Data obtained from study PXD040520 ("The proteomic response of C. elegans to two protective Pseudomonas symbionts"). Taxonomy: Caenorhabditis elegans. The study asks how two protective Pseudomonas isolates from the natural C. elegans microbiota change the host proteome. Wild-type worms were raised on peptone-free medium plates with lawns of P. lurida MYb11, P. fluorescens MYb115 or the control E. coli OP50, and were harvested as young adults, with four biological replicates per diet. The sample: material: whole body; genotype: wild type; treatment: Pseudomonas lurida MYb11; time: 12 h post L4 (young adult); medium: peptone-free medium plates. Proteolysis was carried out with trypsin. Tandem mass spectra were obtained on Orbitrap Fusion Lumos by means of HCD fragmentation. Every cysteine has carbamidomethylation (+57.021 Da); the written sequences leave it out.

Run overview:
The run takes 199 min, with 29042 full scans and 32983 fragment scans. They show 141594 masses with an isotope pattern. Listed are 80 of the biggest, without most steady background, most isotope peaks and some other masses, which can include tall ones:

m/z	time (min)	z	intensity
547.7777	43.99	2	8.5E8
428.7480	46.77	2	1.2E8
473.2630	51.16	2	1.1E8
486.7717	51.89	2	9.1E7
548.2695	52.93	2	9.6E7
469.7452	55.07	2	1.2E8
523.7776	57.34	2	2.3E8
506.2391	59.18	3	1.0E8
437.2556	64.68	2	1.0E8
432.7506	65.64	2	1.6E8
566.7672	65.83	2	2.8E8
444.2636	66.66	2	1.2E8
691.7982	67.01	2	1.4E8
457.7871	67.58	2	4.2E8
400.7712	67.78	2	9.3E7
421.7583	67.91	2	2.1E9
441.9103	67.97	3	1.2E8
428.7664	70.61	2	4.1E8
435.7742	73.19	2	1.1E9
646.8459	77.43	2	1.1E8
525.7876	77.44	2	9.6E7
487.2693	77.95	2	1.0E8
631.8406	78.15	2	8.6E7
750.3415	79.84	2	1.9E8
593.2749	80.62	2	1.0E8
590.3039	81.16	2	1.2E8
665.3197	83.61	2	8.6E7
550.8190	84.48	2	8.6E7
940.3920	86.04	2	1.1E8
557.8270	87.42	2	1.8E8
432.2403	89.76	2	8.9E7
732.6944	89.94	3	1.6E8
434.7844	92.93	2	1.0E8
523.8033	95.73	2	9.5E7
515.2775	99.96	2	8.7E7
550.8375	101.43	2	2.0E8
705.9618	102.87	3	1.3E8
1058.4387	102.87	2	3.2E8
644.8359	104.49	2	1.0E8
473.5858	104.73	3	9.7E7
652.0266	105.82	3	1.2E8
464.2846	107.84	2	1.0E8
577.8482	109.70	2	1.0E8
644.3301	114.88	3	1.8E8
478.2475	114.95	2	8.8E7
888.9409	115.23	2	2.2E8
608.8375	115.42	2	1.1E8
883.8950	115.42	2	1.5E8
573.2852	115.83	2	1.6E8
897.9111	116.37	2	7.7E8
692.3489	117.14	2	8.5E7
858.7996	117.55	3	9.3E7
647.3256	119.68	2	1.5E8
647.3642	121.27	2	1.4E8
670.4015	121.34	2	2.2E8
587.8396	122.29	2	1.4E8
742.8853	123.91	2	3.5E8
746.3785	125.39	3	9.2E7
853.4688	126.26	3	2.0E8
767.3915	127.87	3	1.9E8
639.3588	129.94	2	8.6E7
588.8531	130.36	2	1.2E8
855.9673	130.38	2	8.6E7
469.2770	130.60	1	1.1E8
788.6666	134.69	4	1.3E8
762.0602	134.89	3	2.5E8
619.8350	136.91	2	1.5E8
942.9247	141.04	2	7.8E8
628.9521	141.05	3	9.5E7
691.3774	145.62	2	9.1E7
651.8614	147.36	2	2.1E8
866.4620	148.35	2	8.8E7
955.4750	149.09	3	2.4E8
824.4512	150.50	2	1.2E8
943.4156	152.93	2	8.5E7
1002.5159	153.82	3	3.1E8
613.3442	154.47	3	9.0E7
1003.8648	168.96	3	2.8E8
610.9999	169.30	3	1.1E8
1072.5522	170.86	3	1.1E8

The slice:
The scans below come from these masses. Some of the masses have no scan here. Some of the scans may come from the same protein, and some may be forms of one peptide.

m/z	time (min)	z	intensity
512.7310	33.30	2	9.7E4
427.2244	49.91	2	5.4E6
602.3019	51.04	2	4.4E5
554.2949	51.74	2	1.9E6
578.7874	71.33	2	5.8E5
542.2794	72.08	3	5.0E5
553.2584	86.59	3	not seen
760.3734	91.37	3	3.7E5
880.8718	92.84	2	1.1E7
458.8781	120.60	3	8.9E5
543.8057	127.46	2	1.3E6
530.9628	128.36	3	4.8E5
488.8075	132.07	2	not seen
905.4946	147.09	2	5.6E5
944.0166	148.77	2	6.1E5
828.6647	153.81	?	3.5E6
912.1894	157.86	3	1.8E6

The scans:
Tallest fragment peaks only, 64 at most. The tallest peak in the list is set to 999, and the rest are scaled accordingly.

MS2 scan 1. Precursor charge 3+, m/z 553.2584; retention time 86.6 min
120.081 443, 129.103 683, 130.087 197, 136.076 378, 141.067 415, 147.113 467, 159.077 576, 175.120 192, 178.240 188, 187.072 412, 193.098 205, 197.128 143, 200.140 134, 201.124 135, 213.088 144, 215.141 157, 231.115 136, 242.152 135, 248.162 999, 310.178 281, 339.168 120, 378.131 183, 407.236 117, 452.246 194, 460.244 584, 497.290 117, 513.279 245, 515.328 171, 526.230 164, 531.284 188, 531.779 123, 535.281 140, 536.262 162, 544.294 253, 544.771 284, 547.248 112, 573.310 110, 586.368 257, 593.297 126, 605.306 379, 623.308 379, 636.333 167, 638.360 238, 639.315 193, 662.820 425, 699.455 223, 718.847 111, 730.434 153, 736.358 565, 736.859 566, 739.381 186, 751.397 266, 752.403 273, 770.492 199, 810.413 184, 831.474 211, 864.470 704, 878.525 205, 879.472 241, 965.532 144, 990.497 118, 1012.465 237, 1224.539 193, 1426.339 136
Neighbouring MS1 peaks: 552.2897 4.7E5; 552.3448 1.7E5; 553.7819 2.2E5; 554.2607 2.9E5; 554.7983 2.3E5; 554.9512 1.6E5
Proposed peptides: {"GEFDDETLKYPDTK": "confident"}
Ions assigned:
120.081 443 = immonium F, 129.103 683 = y1-H2O, 130.087 197 = y1-NH3, 136.076 378 = immonium Y, 141.067 415 = n/a, 147.113 467 = y1, 159.077 576 = a2, 175.120 192 = n/a, 178.240 188 = n/a, 187.072 412 = b2, 193.098 205 = n/a, 197.128 143 = internal TL-H2O, 200.140 134 = n/a, 201.124 135 = n/a, 213.088 144 = internal PD, 215.141 157 = internal TL, 231.115 136 = n/a, 242.152 135 = n/a, 248.162 999 = y2, 310.178 281 = n/a, 339.168 120 = n/a, 378.131 183 = internal FDD, 407.236 117 = n/a, 452.246 194 = n/a, 460.244 584 = y4, 497.290 117 = n/a, 513.279 245 = n/a, 515.328 171 = n/a, 526.230 164 = n/a, 531.284 188 = n/a, 531.779 123 = n/a, 535.281 140 = n/a, 536.262 162 = n/a, 544.294 253 = n/a, 544.771 284 = n/a, 547.248 112 = prec-H2O³⁺, 573.310 110 = n/a, 586.368 257 = n/a, 593.297 126 = n/a, 605.306 379 = y10²⁺, 623.308 379 = y5, 636.333 167 = n/a, 638.360 238 = n/a, 639.315 193 = n/a, 662.820 425 = y11²⁺, 699.455 223 = n/a, 718.847 111 = n/a, 730.434 153 = n/a, 736.358 565 = y12²⁺, 736.859 566 = y12²⁺ isotope, 739.381 186 = n/a, 751.397 266 = y6, 752.403 273 = n/a, 770.492 199 = n/a, 810.413 184 = n/a, 831.474 211 = n/a, 864.470 704 = n/a, 878.525 205 = n/a, 879.472 241 = n/a, 965.532 144 = y8, 990.497 118 = n/a, 1012.465 237 = n/a, 1224.539 193 = n/a, 1426.339 136 = n/a

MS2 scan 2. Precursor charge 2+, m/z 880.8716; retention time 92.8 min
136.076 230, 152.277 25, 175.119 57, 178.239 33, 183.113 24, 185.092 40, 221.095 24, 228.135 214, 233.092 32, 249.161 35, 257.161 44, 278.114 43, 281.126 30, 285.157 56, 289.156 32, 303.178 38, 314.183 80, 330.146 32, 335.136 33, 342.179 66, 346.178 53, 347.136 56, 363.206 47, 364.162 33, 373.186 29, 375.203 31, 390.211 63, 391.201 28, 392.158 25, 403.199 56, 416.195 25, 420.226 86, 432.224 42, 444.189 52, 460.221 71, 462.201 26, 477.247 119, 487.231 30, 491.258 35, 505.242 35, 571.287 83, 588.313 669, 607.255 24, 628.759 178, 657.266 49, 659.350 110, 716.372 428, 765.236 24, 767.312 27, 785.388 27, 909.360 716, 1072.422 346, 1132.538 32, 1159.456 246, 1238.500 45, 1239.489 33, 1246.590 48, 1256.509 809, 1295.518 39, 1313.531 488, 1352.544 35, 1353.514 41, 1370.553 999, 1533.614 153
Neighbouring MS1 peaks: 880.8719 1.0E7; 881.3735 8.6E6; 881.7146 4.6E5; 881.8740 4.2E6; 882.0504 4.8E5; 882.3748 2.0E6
Proposed peptides: no confident match

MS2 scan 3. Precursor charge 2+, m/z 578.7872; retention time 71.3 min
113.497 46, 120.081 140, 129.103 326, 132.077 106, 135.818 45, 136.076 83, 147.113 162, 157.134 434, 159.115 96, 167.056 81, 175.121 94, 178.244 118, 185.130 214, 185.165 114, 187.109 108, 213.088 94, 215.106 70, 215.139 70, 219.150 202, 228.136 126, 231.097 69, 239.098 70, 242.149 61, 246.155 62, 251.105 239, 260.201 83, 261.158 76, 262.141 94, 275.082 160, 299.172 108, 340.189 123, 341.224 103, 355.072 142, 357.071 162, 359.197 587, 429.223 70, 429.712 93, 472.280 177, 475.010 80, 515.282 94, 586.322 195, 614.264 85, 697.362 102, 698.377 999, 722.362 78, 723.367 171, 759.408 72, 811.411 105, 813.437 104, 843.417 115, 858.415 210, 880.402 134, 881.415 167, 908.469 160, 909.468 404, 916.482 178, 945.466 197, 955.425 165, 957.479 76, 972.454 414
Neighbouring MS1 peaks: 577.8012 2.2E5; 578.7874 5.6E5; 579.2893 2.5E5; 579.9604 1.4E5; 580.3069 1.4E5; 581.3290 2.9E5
Proposed peptides: {"ALNCPELPDK": "confident"}
Ions assigned:
113.497 46 = n/a, 120.081 140 = n/a, 129.103 326 = y1-H2O, 132.077 106 = n/a, 135.818 45 = n/a, 136.076 83 = n/a, 147.113 162 = y1, 157.134 434 = a2, 159.115 96 = n/a, 167.056 81 = n/a, 175.121 94 = n/a, 178.244 118 = n/a, 185.130 214 = b2, 185.165 114 = n/a, 187.109 108 = n/a, 213.088 94 = n/a, 215.106 70 = n/a, 215.139 70 = n/a, 219.150 202 = n/a, 228.136 126 = n/a, 231.097 69 = n/a, 239.098 70 = n/a, 242.149 61 = n/a, 246.155 62 = n/a, 251.105 239 = n/a, 260.201 83 = n/a, 261.158 76 = n/a, 262.141 94 = y2, 275.082 160 = n/a, 299.172 108 = b3, 340.189 123 = internal PEL, 341.224 103 = n/a, 355.072 142 = n/a, 357.071 162 = n/a, 359.197 587 = y3, 429.223 70 = n/a, 429.712 93 = y7²⁺, 472.280 177 = y4, 475.010 80 = n/a, 515.282 94 = n/a, 586.322 195 = n/a, 614.264 85 = n/a, 697.362 102 = n/a, 698.377 999 = y6, 722.362 78 = n/a, 723.367 171 = n/a, 759.408 72 = n/a, 811.411 105 = n/a, 813.437 104 = n/a, 843.417 115 = n/a, 858.415 210 = y7, 880.402 134 = n/a, 881.415 167 = n/a, 908.469 160 = n/a, 909.468 404 = n/a, 916.482 178 = n/a, 945.466 197 = n/a, 955.425 165 = y8-NH3, 957.479 76 = n/a, 972.454 414 = y8

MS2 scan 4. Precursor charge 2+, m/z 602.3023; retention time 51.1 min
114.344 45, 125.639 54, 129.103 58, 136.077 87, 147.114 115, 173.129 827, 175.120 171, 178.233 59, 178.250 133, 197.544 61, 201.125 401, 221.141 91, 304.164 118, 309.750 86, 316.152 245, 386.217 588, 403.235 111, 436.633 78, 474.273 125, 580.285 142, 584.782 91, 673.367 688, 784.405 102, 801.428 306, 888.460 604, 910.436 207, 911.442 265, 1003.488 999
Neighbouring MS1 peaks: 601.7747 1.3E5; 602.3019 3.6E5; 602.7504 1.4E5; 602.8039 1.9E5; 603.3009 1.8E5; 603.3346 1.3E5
Proposed peptides: {"SLDSQAQAVER": "confident"}
Ions assigned:
114.344 45 = n/a, 125.639 54 = n/a, 129.103 58 = n/a, 136.077 87 = n/a, 147.114 115 = n/a, 173.129 827 = a2, 175.120 171 = y1, 178.233 59 = n/a, 178.250 133 = n/a, 197.544 61 = n/a, 201.125 401 = b2, 221.141 91 = n/a, 304.164 118 = y2, 309.750 86 = n/a, 316.152 245 = b3, 386.217 588 = n/a, 403.235 111 = y3, 436.633 78 = n/a, 474.273 125 = y4, 580.285 142 = n/a, 584.782 91 = n/a, 673.367 688 = y6, 784.405 102 = y7-NH3, 801.428 306 = y7, 888.460 604 = y8, 910.436 207 = n/a, 911.442 265 = n/a, 1003.488 999 = y9

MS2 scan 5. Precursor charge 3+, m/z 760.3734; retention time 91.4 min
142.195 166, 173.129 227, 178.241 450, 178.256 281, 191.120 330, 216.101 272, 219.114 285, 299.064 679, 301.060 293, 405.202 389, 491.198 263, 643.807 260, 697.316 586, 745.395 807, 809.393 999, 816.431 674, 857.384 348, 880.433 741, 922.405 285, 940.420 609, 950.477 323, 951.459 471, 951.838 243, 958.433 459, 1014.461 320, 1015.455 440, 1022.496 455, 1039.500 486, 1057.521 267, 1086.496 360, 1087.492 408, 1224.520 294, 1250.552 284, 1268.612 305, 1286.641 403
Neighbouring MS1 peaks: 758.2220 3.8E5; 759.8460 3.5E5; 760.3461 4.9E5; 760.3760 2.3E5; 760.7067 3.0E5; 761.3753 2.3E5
Proposed peptides: {"EYEHQGITVQTIAPM(ox)M(ox)VATK": "fairly confident"}
Ions assigned:
142.195 166 = n/a, 173.129 227 = n/a, 178.241 450 = n/a, 178.256 281 = n/a, 191.120 330 = n/a, 216.101 272 = n/a, 219.114 285 = n/a, 299.064 679 = n/a, 301.060 293 = n/a, 405.202 389 = y7²⁺, 491.198 263 = n/a, 643.807 260 = b11²⁺, 697.316 586 = n/a, 745.395 807 = y7-CH4SO, 809.393 999 = y7, 816.431 674 = y8-CH4SO, 857.384 348 = b7, 880.433 741 = y8, 922.405 285 = n/a, 940.420 609 = b8-H2O, 950.477 323 = n/a, 951.459 471 = n/a, 951.838 243 = n/a, 958.433 459 = b8, 1014.461 320 = n/a, 1015.455 440 = n/a, 1022.496 455 = n/a, 1039.500 486 = b9-H2O, 1057.521 267 = n/a, 1086.496 360 = n/a, 1087.492 408 = n/a, 1224.520 294 = n/a, 1250.552 284 = n/a, 1268.612 305 = n/a, 1286.641 403 = n/a

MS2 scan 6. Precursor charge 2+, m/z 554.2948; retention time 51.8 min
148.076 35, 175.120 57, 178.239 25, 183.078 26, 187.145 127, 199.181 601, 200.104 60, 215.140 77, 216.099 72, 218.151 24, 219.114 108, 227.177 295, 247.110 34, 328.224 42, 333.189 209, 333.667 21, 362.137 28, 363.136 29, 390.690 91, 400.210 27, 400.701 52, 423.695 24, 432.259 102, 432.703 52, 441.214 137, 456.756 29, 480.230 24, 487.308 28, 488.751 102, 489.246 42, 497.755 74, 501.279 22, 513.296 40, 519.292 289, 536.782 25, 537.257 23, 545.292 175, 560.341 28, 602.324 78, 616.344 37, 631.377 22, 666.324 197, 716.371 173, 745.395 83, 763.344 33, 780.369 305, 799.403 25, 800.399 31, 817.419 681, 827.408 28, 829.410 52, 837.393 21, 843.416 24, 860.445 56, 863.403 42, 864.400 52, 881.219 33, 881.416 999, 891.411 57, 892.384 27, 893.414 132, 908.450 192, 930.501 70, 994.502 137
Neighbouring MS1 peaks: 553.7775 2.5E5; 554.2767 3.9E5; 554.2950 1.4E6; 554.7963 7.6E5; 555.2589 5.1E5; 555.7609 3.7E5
Proposed peptides: {"ILTNM(ox)SVGTR": "confident"}
Ions assigned:
148.076 35 = n/a, 175.120 57 = y1, 178.239 25 = n/a, 183.078 26 = n/a, 187.145 127 = internal LT-CO, 199.181 601 = a2, 200.104 60 = n/a, 215.140 77 = internal LT, 216.099 72 = internal TN, 218.151 24 = n/a, 219.114 108 = n/a, 227.177 295 = b2, 247.110 34 = n/a, 328.224 42 = b3, 333.189 209 = y3, 333.667 21 = y6²⁺, 362.137 28 = n/a, 363.136 29 = internal TNM(ox), 390.690 91 = y7²⁺, 400.210 27 = n/a, 400.701 52 = n/a, 423.695 24 = n/a, 432.259 102 = y4, 432.703 52 = y8-NH3²⁺, 441.214 137 = y8²⁺, 456.756 29 = n/a, 480.230 24 = n/a, 487.308 28 = n/a, 488.751 102 = y9-H2O²⁺, 489.246 42 = y9-NH3²⁺, 497.755 74 = y9²⁺, 501.279 22 = y5-H2O, 513.296 40 = n/a, 519.292 289 = y5, 536.782 25 = n/a, 537.257 23 = n/a, 545.292 175 = prec-H2O²⁺, 560.341 28 = n/a, 602.324 78 = y6-CH4SO, 616.344 37 = n/a, 631.377 22 = n/a, 666.324 197 = y6, 716.371 173 = y7-CH4SO, 745.395 83 = n/a, 763.344 33 = y7-NH3, 780.369 305 = y7, 799.403 25 = n/a, 800.399 31 = n/a, 817.419 681 = y8-CH4SO, 827.408 28 = n/a, 829.410 52 = n/a, 837.393 21 = n/a, 843.416 24 = n/a, 860.445 56 = n/a, 863.403 42 = y8-H2O, 864.400 52 = y8-NH3, 881.219 33 = n/a, 881.416 999 = y8, 891.411 57 = n/a, 892.384 27 = n/a, 893.414 132 = n/a, 908.450 192 = n/a, 930.501 70 = y9-CH4SO, 994.502 137 = y9

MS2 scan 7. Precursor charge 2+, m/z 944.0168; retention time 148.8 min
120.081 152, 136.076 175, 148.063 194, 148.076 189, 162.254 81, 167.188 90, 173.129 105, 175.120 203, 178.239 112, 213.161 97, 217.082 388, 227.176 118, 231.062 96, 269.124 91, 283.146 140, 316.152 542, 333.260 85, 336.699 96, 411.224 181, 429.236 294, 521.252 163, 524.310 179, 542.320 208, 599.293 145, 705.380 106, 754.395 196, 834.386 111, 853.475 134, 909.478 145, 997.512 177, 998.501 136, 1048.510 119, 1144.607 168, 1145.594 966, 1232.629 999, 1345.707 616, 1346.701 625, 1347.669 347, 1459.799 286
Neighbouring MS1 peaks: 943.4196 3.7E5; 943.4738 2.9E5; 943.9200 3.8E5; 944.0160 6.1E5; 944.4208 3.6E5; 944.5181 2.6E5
Proposed peptides: {"SEVLLLSPTLEAISVCR": "confident"}
Ions assigned:
120.081 152 = n/a, 136.076 175 = n/a, 148.063 194 = n/a, 148.076 189 = n/a, 162.254 81 = n/a, 167.188 90 = n/a, 173.129 105 = n/a, 175.120 203 = y1, 178.239 112 = n/a, 213.161 97 = internal VL, 217.082 388 = b2, 227.176 118 = internal LL, 231.062 96 = n/a, 269.124 91 = n/a, 283.146 140 = n/a, 316.152 542 = b3, 333.260 85 = n/a, 336.699 96 = n/a, 411.224 181 = b4-H2O, 429.236 294 = b4, 521.252 163 = y4, 524.310 179 = b5-H2O, 542.320 208 = b5, 599.293 145 = n/a, 705.380 106 = y6, 754.395 196 = n/a, 834.386 111 = n/a, 853.475 134 = n/a, 909.478 145 = n/a, 997.512 177 = n/a, 998.501 136 = n/a, 1048.510 119 = n/a, 1144.607 168 = n/a, 1145.594 966 = y10, 1232.629 999 = y11, 1345.707 616 = y12, 1346.701 625 = y12 isotope, 1347.669 347 = n/a, 1459.799 286 = n/a

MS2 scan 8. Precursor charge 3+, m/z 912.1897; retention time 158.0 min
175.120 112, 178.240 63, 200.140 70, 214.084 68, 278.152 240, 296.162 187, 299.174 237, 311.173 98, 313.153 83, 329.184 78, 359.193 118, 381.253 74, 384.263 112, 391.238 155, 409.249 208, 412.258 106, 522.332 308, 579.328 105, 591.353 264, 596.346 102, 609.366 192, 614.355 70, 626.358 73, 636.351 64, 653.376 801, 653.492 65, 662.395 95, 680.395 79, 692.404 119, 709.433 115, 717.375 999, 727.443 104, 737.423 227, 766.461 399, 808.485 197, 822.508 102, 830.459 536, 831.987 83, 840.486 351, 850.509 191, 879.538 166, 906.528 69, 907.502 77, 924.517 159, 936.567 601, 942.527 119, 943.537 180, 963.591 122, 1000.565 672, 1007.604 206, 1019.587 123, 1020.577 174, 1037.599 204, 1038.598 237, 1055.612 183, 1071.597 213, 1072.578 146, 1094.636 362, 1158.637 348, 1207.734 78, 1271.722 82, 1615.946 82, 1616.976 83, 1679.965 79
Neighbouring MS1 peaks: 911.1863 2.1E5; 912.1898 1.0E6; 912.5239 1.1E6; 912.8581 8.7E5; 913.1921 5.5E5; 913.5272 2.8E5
Proposed peptides: {"LANITTINTLPPTLLSAGILPQM(ox)VAR": "confident"}
Ions assigned:
175.120 112 = y1, 178.240 63 = n/a, 200.140 70 = n/a, 214.084 68 = n/a, 278.152 240 = internal PPT-H2O, 296.162 187 = internal PPT, 299.174 237 = b3, 311.173 98 = internal NIT-H2O, 313.153 83 = n/a, 329.184 78 = internal NIT, 359.193 118 = y6²⁺, 381.253 74 = internal GILP, 384.263 112 = a4, 391.238 155 = n/a, 409.249 208 = internal TLPP, 412.258 106 = b4, 522.332 308 = internal PPTLL, 579.328 105 = n/a, 591.353 264 = n/a, 596.346 102 = b6-H2O, 609.366 192 = internal PPTLLS, 614.355 70 = b6, 626.358 73 = n/a, 636.351 64 = n/a, 653.376 801 = y6-CH4SO, 653.492 65 = n/a, 662.395 95 = n/a, 680.395 79 = n/a, 692.404 119 = n/a, 709.433 115 = b7-H2O, 717.375 999 = y6, 727.443 104 = b7, 737.423 227 = n/a, 766.461 399 = y7-CH4SO, 808.485 197 = y16-CH4SO²⁺, 822.508 102 = n/a, 830.459 536 = y7, 831.987 83 = n/a, 840.486 351 = y16²⁺, 850.509 191 = n/a, 879.538 166 = n/a, 906.528 69 = prec-NH3³⁺, 907.502 77 = n/a, 924.517 159 = b9-H2O, 936.567 601 = y9-CH4SO, 942.527 119 = b9, 943.537 180 = y8, 963.591 122 = n/a, 1000.565 672 = y9, 1007.604 206 = y10-CH4SO, 1019.587 123 = n/a, 1020.577 174 = n/a, 1037.599 204 = b10-H2O, 1038.598 237 = b10-NH3, 1055.612 183 = b10, 1071.597 213 = y10, 1072.578 146 = n/a, 1094.636 362 = y11-CH4SO, 1158.637 348 = y11, 1207.734 78 = n/a, 1271.722 82 = y12, 1615.946 82 = n/a, 1616.976 83 = n/a, 1679.965 79 = y16

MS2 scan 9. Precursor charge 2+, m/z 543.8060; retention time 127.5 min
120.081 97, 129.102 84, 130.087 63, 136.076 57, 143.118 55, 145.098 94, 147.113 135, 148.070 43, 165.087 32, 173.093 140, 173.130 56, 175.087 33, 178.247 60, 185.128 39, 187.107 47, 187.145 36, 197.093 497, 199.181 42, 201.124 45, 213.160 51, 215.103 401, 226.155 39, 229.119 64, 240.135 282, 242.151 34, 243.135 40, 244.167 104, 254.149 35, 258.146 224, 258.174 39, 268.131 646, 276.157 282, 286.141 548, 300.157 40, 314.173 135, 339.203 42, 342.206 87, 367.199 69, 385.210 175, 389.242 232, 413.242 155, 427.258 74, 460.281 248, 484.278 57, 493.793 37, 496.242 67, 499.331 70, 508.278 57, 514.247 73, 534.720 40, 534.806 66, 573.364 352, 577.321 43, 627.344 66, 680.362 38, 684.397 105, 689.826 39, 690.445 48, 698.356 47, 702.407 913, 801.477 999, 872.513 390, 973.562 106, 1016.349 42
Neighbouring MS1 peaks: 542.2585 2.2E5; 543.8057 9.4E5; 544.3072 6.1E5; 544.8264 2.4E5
Proposed peptides: {"(ac)-ATAVELAIEK": "confident"}
Ions assigned:
120.081 97 = n/a, 129.102 84 = y1-H2O, 130.087 63 = y1-NH3, 136.076 57 = n/a, 143.118 55 = n/a, 145.098 94 = internal TA-CO, 147.113 135 = y1, 148.070 43 = n/a, 165.087 32 = n/a, 173.093 140 = internal TA, 173.130 56 = n/a, 175.087 33 = n/a, 178.247 60 = n/a, 185.128 39 = internal LA, 187.107 47 = a2, 187.145 36 = n/a, 197.093 497 = b2-H2O, 199.181 42 = n/a, 201.124 45 = internal VE-CO, 213.160 51 = n/a, 215.103 401 = b2, 226.155 39 = n/a, 229.119 64 = internal VE, 240.135 282 = n/a, 242.151 34 = n/a, 243.135 40 = internal EL, 244.167 104 = n/a, 254.149 35 = n/a, 258.146 224 = a3, 258.174 39 = n/a, 268.131 646 = b3-H2O, 276.157 282 = y2, 286.141 548 = b3, 300.157 40 = internal AVE, 314.173 135 = internal ELA, 339.203 42 = n/a, 342.206 87 = internal VEL, 367.199 69 = b4-H2O, 385.210 175 = b4, 389.242 232 = y3, 413.242 155 = internal AVEL, 427.258 74 = internal ELAI, 460.281 248 = y4, 484.278 57 = n/a, 493.793 37 = n/a, 496.242 67 = b5-H2O, 499.331 70 = n/a, 508.278 57 = n/a, 514.247 73 = n/a, 534.720 40 = n/a, 534.806 66 = prec-H2O²⁺, 573.364 352 = y5, 577.321 43 = n/a, 627.344 66 = b6, 680.362 38 = b7-H2O, 684.397 105 = y6-H2O, 689.826 39 = n/a, 690.445 48 = n/a, 698.356 47 = n/a, 702.407 913 = y6, 801.477 999 = y7, 872.513 390 = y8, 973.562 106 = y9, 1016.349 42 = n/a

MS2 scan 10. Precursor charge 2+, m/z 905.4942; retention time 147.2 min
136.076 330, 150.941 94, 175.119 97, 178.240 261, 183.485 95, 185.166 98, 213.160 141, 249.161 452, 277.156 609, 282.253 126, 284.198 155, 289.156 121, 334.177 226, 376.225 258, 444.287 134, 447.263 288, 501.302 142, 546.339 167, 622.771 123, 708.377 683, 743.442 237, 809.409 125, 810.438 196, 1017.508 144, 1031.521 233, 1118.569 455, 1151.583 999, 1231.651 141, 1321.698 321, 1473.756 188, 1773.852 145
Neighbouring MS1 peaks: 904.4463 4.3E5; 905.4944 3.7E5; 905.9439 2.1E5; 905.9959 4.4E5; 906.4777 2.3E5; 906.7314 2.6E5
Proposed peptides: {"YLVLGLPTGSTPLGMYK": "fairly confident"}
Ions assigned:
136.076 330 = immonium Y, 150.941 94 = n/a, 175.119 97 = n/a, 178.240 261 = n/a, 183.485 95 = n/a, 185.166 98 = internal LV-CO, 213.160 141 = internal LV, 249.161 452 = a2, 277.156 609 = b2, 282.253 126 = n/a, 284.198 155 = internal LGL, 289.156 121 = n/a, 334.177 226 = n/a, 376.225 258 = b3, 444.287 134 = n/a, 447.263 288 = n/a, 501.302 142 = n/a, 546.339 167 = b5, 622.771 123 = n/a, 708.377 683 = y6, 743.442 237 = n/a, 809.409 125 = n/a, 810.438 196 = n/a, 1017.508 144 = n/a, 1031.521 233 = n/a, 1118.569 455 = n/a, 1151.583 999 = y11, 1231.651 141 = n/a, 1321.698 321 = y13, 1473.756 188 = n/a, 1773.852 145 = n/a
Looks chimeric with: KQSGM(ox)IDAALVLNQLTCNGVLEGIR [z=3] - 175.119 -> y1, 743.442 -> y7, 1031.521 -> b10, 1118.569 -> y10, 1231.651 -> y11, 1473.756 -> y13

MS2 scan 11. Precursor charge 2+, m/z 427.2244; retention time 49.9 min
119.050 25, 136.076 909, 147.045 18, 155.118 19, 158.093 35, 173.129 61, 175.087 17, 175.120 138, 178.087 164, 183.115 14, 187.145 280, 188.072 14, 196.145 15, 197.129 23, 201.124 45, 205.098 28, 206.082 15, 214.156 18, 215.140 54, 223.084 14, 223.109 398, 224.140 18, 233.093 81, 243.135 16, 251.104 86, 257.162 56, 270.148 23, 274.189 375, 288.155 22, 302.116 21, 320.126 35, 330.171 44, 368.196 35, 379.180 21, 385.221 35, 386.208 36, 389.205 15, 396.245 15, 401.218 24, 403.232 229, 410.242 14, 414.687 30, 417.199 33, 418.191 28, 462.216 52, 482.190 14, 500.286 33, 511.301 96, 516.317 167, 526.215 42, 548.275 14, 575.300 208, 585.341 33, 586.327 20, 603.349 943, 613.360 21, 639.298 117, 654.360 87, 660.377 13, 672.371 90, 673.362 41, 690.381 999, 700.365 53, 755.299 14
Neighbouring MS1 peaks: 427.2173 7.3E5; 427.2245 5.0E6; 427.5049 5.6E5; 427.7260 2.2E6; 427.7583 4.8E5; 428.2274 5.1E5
Proposed peptides: {"YSSIEVR": "confident"}
Ions assigned:
119.050 25 = n/a, 136.076 909 = immonium Y, 147.045 18 = n/a, 155.118 19 = n/a, 158.093 35 = y1-NH3, 173.129 61 = internal SI-CO, 175.087 17 = n/a, 175.120 138 = y1, 178.087 164 = n/a, 183.115 14 = internal SI-H2O, 187.145 280 = n/a, 188.072 14 = n/a, 196.145 15 = n/a, 197.129 23 = n/a, 201.124 45 = internal SI, 205.098 28 = n/a, 206.082 15 = n/a, 214.156 18 = n/a, 215.140 54 = internal IE-CO, 223.084 14 = n/a, 223.109 398 = a2, 224.140 18 = n/a, 233.093 81 = b2-H2O, 243.135 16 = internal IE, 251.104 86 = b2, 257.162 56 = y2-NH3, 270.148 23 = internal SSI-H2O, 274.189 375 = y2, 288.155 22 = internal SSI, 302.116 21 = n/a, 320.126 35 = b3-H2O, 330.171 44 = internal SIE, 368.196 35 = n/a, 379.180 21 = n/a, 385.221 35 = y3-H2O, 386.208 36 = y3-NH3, 389.205 15 = n/a, 396.245 15 = n/a, 401.218 24 = n/a, 403.232 229 = y3, 410.242 14 = n/a, 414.687 30 = n/a, 417.199 33 = internal SSIE, 418.191 28 = n/a, 462.216 52 = n/a, 482.190 14 = n/a, 500.286 33 = n/a, 511.301 96 = n/a, 516.317 167 = y4, 526.215 42 = n/a, 548.275 14 = n/a, 575.300 208 = n/a, 585.341 33 = y5-H2O, 586.327 20 = y5-NH3, 603.349 943 = y5, 613.360 21 = n/a, 639.298 117 = n/a, 654.360 87 = n/a, 660.377 13 = n/a, 672.371 90 = y6-H2O, 673.362 41 = n/a, 690.381 999 = y6, 700.365 53 = n/a, 755.299 14 = n/a

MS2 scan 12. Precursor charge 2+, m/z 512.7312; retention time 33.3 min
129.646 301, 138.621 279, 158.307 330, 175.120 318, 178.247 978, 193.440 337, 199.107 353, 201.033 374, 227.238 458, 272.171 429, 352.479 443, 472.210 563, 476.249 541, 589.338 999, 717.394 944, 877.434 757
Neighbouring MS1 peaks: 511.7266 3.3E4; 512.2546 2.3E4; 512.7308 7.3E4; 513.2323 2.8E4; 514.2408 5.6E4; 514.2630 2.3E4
Proposed peptides: {"M(ox)CQITAER": "confident"}
Ions assigned:
129.646 301 = n/a, 138.621 279 = n/a, 158.307 330 = n/a, 175.120 318 = y1, 178.247 978 = n/a, 193.440 337 = n/a, 199.107 353 = n/a, 201.033 374 = n/a, 227.238 458 = n/a, 272.171 429 = n/a, 352.479 443 = n/a, 472.210 563 = n/a, 476.249 541 = y4, 589.338 999 = y5, 717.394 944 = y6, 877.434 757 = y7

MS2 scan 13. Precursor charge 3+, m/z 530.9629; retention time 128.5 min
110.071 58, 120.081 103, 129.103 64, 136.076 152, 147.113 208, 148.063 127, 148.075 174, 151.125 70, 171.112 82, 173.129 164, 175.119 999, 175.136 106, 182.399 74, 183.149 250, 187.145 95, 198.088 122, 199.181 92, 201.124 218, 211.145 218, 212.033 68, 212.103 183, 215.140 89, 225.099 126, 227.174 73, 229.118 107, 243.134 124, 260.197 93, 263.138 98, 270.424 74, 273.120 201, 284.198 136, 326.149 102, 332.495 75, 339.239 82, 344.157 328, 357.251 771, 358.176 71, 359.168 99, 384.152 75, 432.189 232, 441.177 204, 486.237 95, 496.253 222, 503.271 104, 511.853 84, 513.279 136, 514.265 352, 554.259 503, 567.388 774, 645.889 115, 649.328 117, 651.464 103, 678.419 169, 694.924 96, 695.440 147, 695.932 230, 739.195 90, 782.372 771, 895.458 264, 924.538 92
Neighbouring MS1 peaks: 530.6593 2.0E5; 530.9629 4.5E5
Proposed peptides: {"SHTDLLDLEPLPIK": "confident"}
Ions assigned:
110.071 58 = immonium H, 120.081 103 = n/a, 129.103 64 = y1-H2O, 136.076 152 = n/a, 147.113 208 = y1, 148.063 127 = n/a, 148.075 174 = n/a, 151.125 70 = n/a, 171.112 82 = n/a, 173.129 164 = n/a, 175.119 999 = n/a, 175.136 106 = n/a, 182.399 74 = n/a, 183.149 250 = n/a, 187.145 95 = n/a, 198.088 122 = n/a, 199.181 92 = n/a, 201.124 218 = n/a, 211.145 218 = n/a, 212.033 68 = n/a, 212.103 183 = n/a, 215.140 89 = n/a, 225.099 126 = b2, 227.174 73 = n/a, 229.118 107 = n/a, 243.134 124 = n/a, 260.197 93 = y2, 263.138 98 = n/a, 270.424 74 = n/a, 273.120 201 = n/a, 284.198 136 = y5²⁺, 326.149 102 = b3, 332.495 75 = n/a, 339.239 82 = y3-H2O, 344.157 328 = n/a, 357.251 771 = y3, 358.176 71 = n/a, 359.168 99 = n/a, 384.152 75 = n/a, 432.189 232 = n/a, 441.177 204 = b4, 486.237 95 = n/a, 496.253 222 = n/a, 503.271 104 = n/a, 511.853 84 = n/a, 513.279 136 = n/a, 514.265 352 = n/a, 554.259 503 = b5, 567.388 774 = y5, 645.889 115 = n/a, 649.328 117 = b6-H2O, 651.464 103 = n/a, 678.419 169 = y6-H2O, 694.924 96 = n/a, 695.440 147 = n/a, 695.932 230 = n/a, 739.195 90 = n/a, 782.372 771 = b7, 895.458 264 = b8, 924.538 92 = y8

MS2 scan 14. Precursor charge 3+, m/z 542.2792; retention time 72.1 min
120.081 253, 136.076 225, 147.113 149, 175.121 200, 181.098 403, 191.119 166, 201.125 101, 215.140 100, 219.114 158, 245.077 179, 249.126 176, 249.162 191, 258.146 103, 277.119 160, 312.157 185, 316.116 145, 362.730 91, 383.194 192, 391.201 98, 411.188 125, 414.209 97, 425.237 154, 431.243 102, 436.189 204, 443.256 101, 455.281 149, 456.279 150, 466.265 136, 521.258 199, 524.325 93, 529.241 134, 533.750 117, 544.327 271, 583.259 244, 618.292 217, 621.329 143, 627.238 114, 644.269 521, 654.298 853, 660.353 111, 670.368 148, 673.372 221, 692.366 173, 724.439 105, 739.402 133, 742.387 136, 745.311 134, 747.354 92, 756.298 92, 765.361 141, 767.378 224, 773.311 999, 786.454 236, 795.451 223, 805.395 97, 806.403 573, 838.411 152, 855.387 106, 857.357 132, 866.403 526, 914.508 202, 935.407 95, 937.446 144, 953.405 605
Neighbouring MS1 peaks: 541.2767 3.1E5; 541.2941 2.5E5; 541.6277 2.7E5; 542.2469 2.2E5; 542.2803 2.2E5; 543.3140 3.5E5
Proposed peptides: {"M(ox)NQAHIQLELQQR": "fairly confident"}
Ions assigned:
120.081 253 = n/a, 136.076 225 = n/a, 147.113 149 = n/a, 175.121 200 = y1, 181.098 403 = n/a, 191.119 166 = n/a, 201.125 101 = n/a, 215.140 100 = n/a, 219.114 158 = n/a, 245.077 179 = n/a, 249.126 176 = n/a, 249.162 191 = n/a, 258.146 103 = n/a, 277.119 160 = n/a, 312.157 185 = n/a, 316.116 145 = n/a, 362.730 91 = n/a, 383.194 192 = n/a, 391.201 98 = n/a, 411.188 125 = b7-H2O²⁺, 414.209 97 = y3-NH3, 425.237 154 = n/a, 431.243 102 = y3, 436.189 204 = n/a, 443.256 101 = n/a, 455.281 149 = n/a, 456.279 150 = n/a, 466.265 136 = n/a, 521.258 199 = n/a, 524.325 93 = n/a, 529.241 134 = n/a, 533.750 117 = n/a, 544.327 271 = y4, 583.259 244 = n/a, 618.292 217 = n/a, 621.329 143 = n/a, 627.238 114 = n/a, 644.269 521 = n/a, 654.298 853 = n/a, 660.353 111 = n/a, 670.368 148 = n/a, 673.372 221 = y5, 692.366 173 = n/a, 724.439 105 = n/a, 739.402 133 = y12²⁺, 742.387 136 = n/a, 745.311 134 = n/a, 747.354 92 = n/a, 756.298 92 = n/a, 765.361 141 = n/a, 767.378 224 = n/a, 773.311 999 = n/a, 786.454 236 = y6, 795.451 223 = n/a, 805.395 97 = n/a, 806.403 573 = n/a, 838.411 152 = n/a, 855.387 106 = n/a, 857.357 132 = n/a, 866.403 526 = n/a, 914.508 202 = y7, 935.407 95 = n/a, 937.446 144 = n/a, 953.405 605 = n/a
Looks chimeric with: FATFQDAER [z=2] - 219.114 -> b2, 618.292 -> y5, 765.361 -> y6, 866.403 -> y7, 937.446 -> y8

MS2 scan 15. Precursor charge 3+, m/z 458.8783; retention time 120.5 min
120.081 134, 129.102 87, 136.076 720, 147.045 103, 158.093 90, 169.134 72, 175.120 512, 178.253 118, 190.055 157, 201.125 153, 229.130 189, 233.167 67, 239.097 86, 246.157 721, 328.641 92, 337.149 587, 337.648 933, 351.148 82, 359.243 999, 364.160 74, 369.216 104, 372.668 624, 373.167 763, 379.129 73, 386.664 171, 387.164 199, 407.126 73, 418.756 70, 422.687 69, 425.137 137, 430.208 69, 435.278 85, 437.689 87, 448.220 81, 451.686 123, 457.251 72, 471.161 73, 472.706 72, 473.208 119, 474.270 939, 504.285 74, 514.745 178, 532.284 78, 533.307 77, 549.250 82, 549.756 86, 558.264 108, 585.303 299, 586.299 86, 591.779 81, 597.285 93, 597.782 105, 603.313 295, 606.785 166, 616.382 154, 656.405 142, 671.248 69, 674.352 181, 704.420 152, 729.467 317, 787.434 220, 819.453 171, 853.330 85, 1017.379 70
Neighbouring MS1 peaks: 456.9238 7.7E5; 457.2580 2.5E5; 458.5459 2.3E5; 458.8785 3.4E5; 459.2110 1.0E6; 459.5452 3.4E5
Proposed peptides: no reliable match

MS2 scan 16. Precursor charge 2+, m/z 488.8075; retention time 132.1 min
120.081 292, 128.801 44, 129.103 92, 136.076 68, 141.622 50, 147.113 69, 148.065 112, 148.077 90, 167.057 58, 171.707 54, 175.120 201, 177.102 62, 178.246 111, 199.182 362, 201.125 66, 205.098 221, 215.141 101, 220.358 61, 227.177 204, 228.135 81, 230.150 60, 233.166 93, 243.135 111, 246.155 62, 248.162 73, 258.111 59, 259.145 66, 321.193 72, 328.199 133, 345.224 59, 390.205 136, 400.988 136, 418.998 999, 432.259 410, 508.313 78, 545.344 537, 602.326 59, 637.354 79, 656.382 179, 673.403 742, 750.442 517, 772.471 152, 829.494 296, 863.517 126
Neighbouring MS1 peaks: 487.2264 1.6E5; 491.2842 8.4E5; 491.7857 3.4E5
Proposed peptides: {"IILEFLTK": "confident"}
Ions assigned:
120.081 292 = immonium F, 128.801 44 = n/a, 129.103 92 = y1-H2O, 136.076 68 = n/a, 141.622 50 = n/a, 147.113 69 = y1, 148.065 112 = n/a, 148.077 90 = n/a, 167.057 58 = n/a, 171.707 54 = n/a, 175.120 201 = n/a, 177.102 62 = n/a, 178.246 111 = n/a, 199.182 362 = a2, 201.125 66 = n/a, 205.098 221 = n/a, 215.141 101 = n/a, 220.358 61 = n/a, 227.177 204 = b2, 228.135 81 = n/a, 230.150 60 = y2-H2O, 233.166 93 = n/a, 243.135 111 = n/a, 246.155 62 = n/a, 248.162 73 = y2, 258.111 59 = n/a, 259.145 66 = n/a, 321.193 72 = n/a, 328.199 133 = n/a, 345.224 59 = n/a, 390.205 136 = internal LEF, 400.988 136 = n/a, 418.998 999 = n/a, 432.259 410 = y7²⁺, 508.313 78 = y4, 545.344 537 = n/a, 602.326 59 = n/a, 637.354 79 = y5, 656.382 179 = n/a, 673.403 742 = n/a, 750.442 517 = y6, 772.471 152 = n/a, 829.494 296 = n/a, 863.517 126 = y7

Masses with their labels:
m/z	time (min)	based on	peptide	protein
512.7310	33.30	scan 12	M(ox)CQITAER	exos-8
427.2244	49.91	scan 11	YSSIEVR	let-767
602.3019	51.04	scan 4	SLDSQAQAVER	utp-20
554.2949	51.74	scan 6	ILTNM(ox)SVGTR	let-767
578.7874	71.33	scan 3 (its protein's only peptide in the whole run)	ALNCPELPDK	Fungal lipase-type domain-containing protein (Q9XTU3) (rests on one peptide)
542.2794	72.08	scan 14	M(ox)NQAHIQLELQQR	apg-1
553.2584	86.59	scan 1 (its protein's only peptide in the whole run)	GEFDDETLKYPDTK	vps-29 (rests on one peptide)
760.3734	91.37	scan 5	EYEHQGITVQTIAPM(ox)M(ox)VATK	let-767
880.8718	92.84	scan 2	unlabelled	-
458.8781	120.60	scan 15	unlabelled	-
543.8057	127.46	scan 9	(ac)-ATAVELAIEK	apg-1
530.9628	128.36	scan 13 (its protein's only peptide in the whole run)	SHTDLLDLEPLPIK	Activating signal cointegrator 1 complex subunit 3 (Q9XWI1) (rests on one peptide)
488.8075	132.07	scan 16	IILEFLTK	utp-20
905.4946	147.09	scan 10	YLVLGLPTGSTPLGMYK	T03F6.3
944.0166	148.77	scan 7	SEVLLLSPTLEAISVCR	exos-8
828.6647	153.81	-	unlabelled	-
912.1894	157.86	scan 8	LANITTINTLPPTLLSAGILPQM(ox)VAR	let-767

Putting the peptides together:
- Scans 4 and 16: 2 peptides of DRIM domain-containing protein (utp-20, Q19545). These scans cover residues 1296-1303 and 1727-1737 of its 2637 residues.
- Scans 5, 6, 8 and 11: 4 peptides of Very-long-chain 3-oxooacyl-coA reductase let-767 (let-767, Q09517). These scans cover residues 95-101, 154-179, 219-238 and 293-302 of its 316 residues.
- Scans 7 and 12: 2 peptides of Ribosomal RNA-processing protein 43 (exos-8, Q95QG7). These scans cover residues 211-227 and 258-265 of its 277 residues.
- Scans 9 and 14: 2 peptides of AP-1 complex subunit gamma (apg-1, Q8WQB3). These scans cover residues 2-11 and 571-583 of its 829 residues.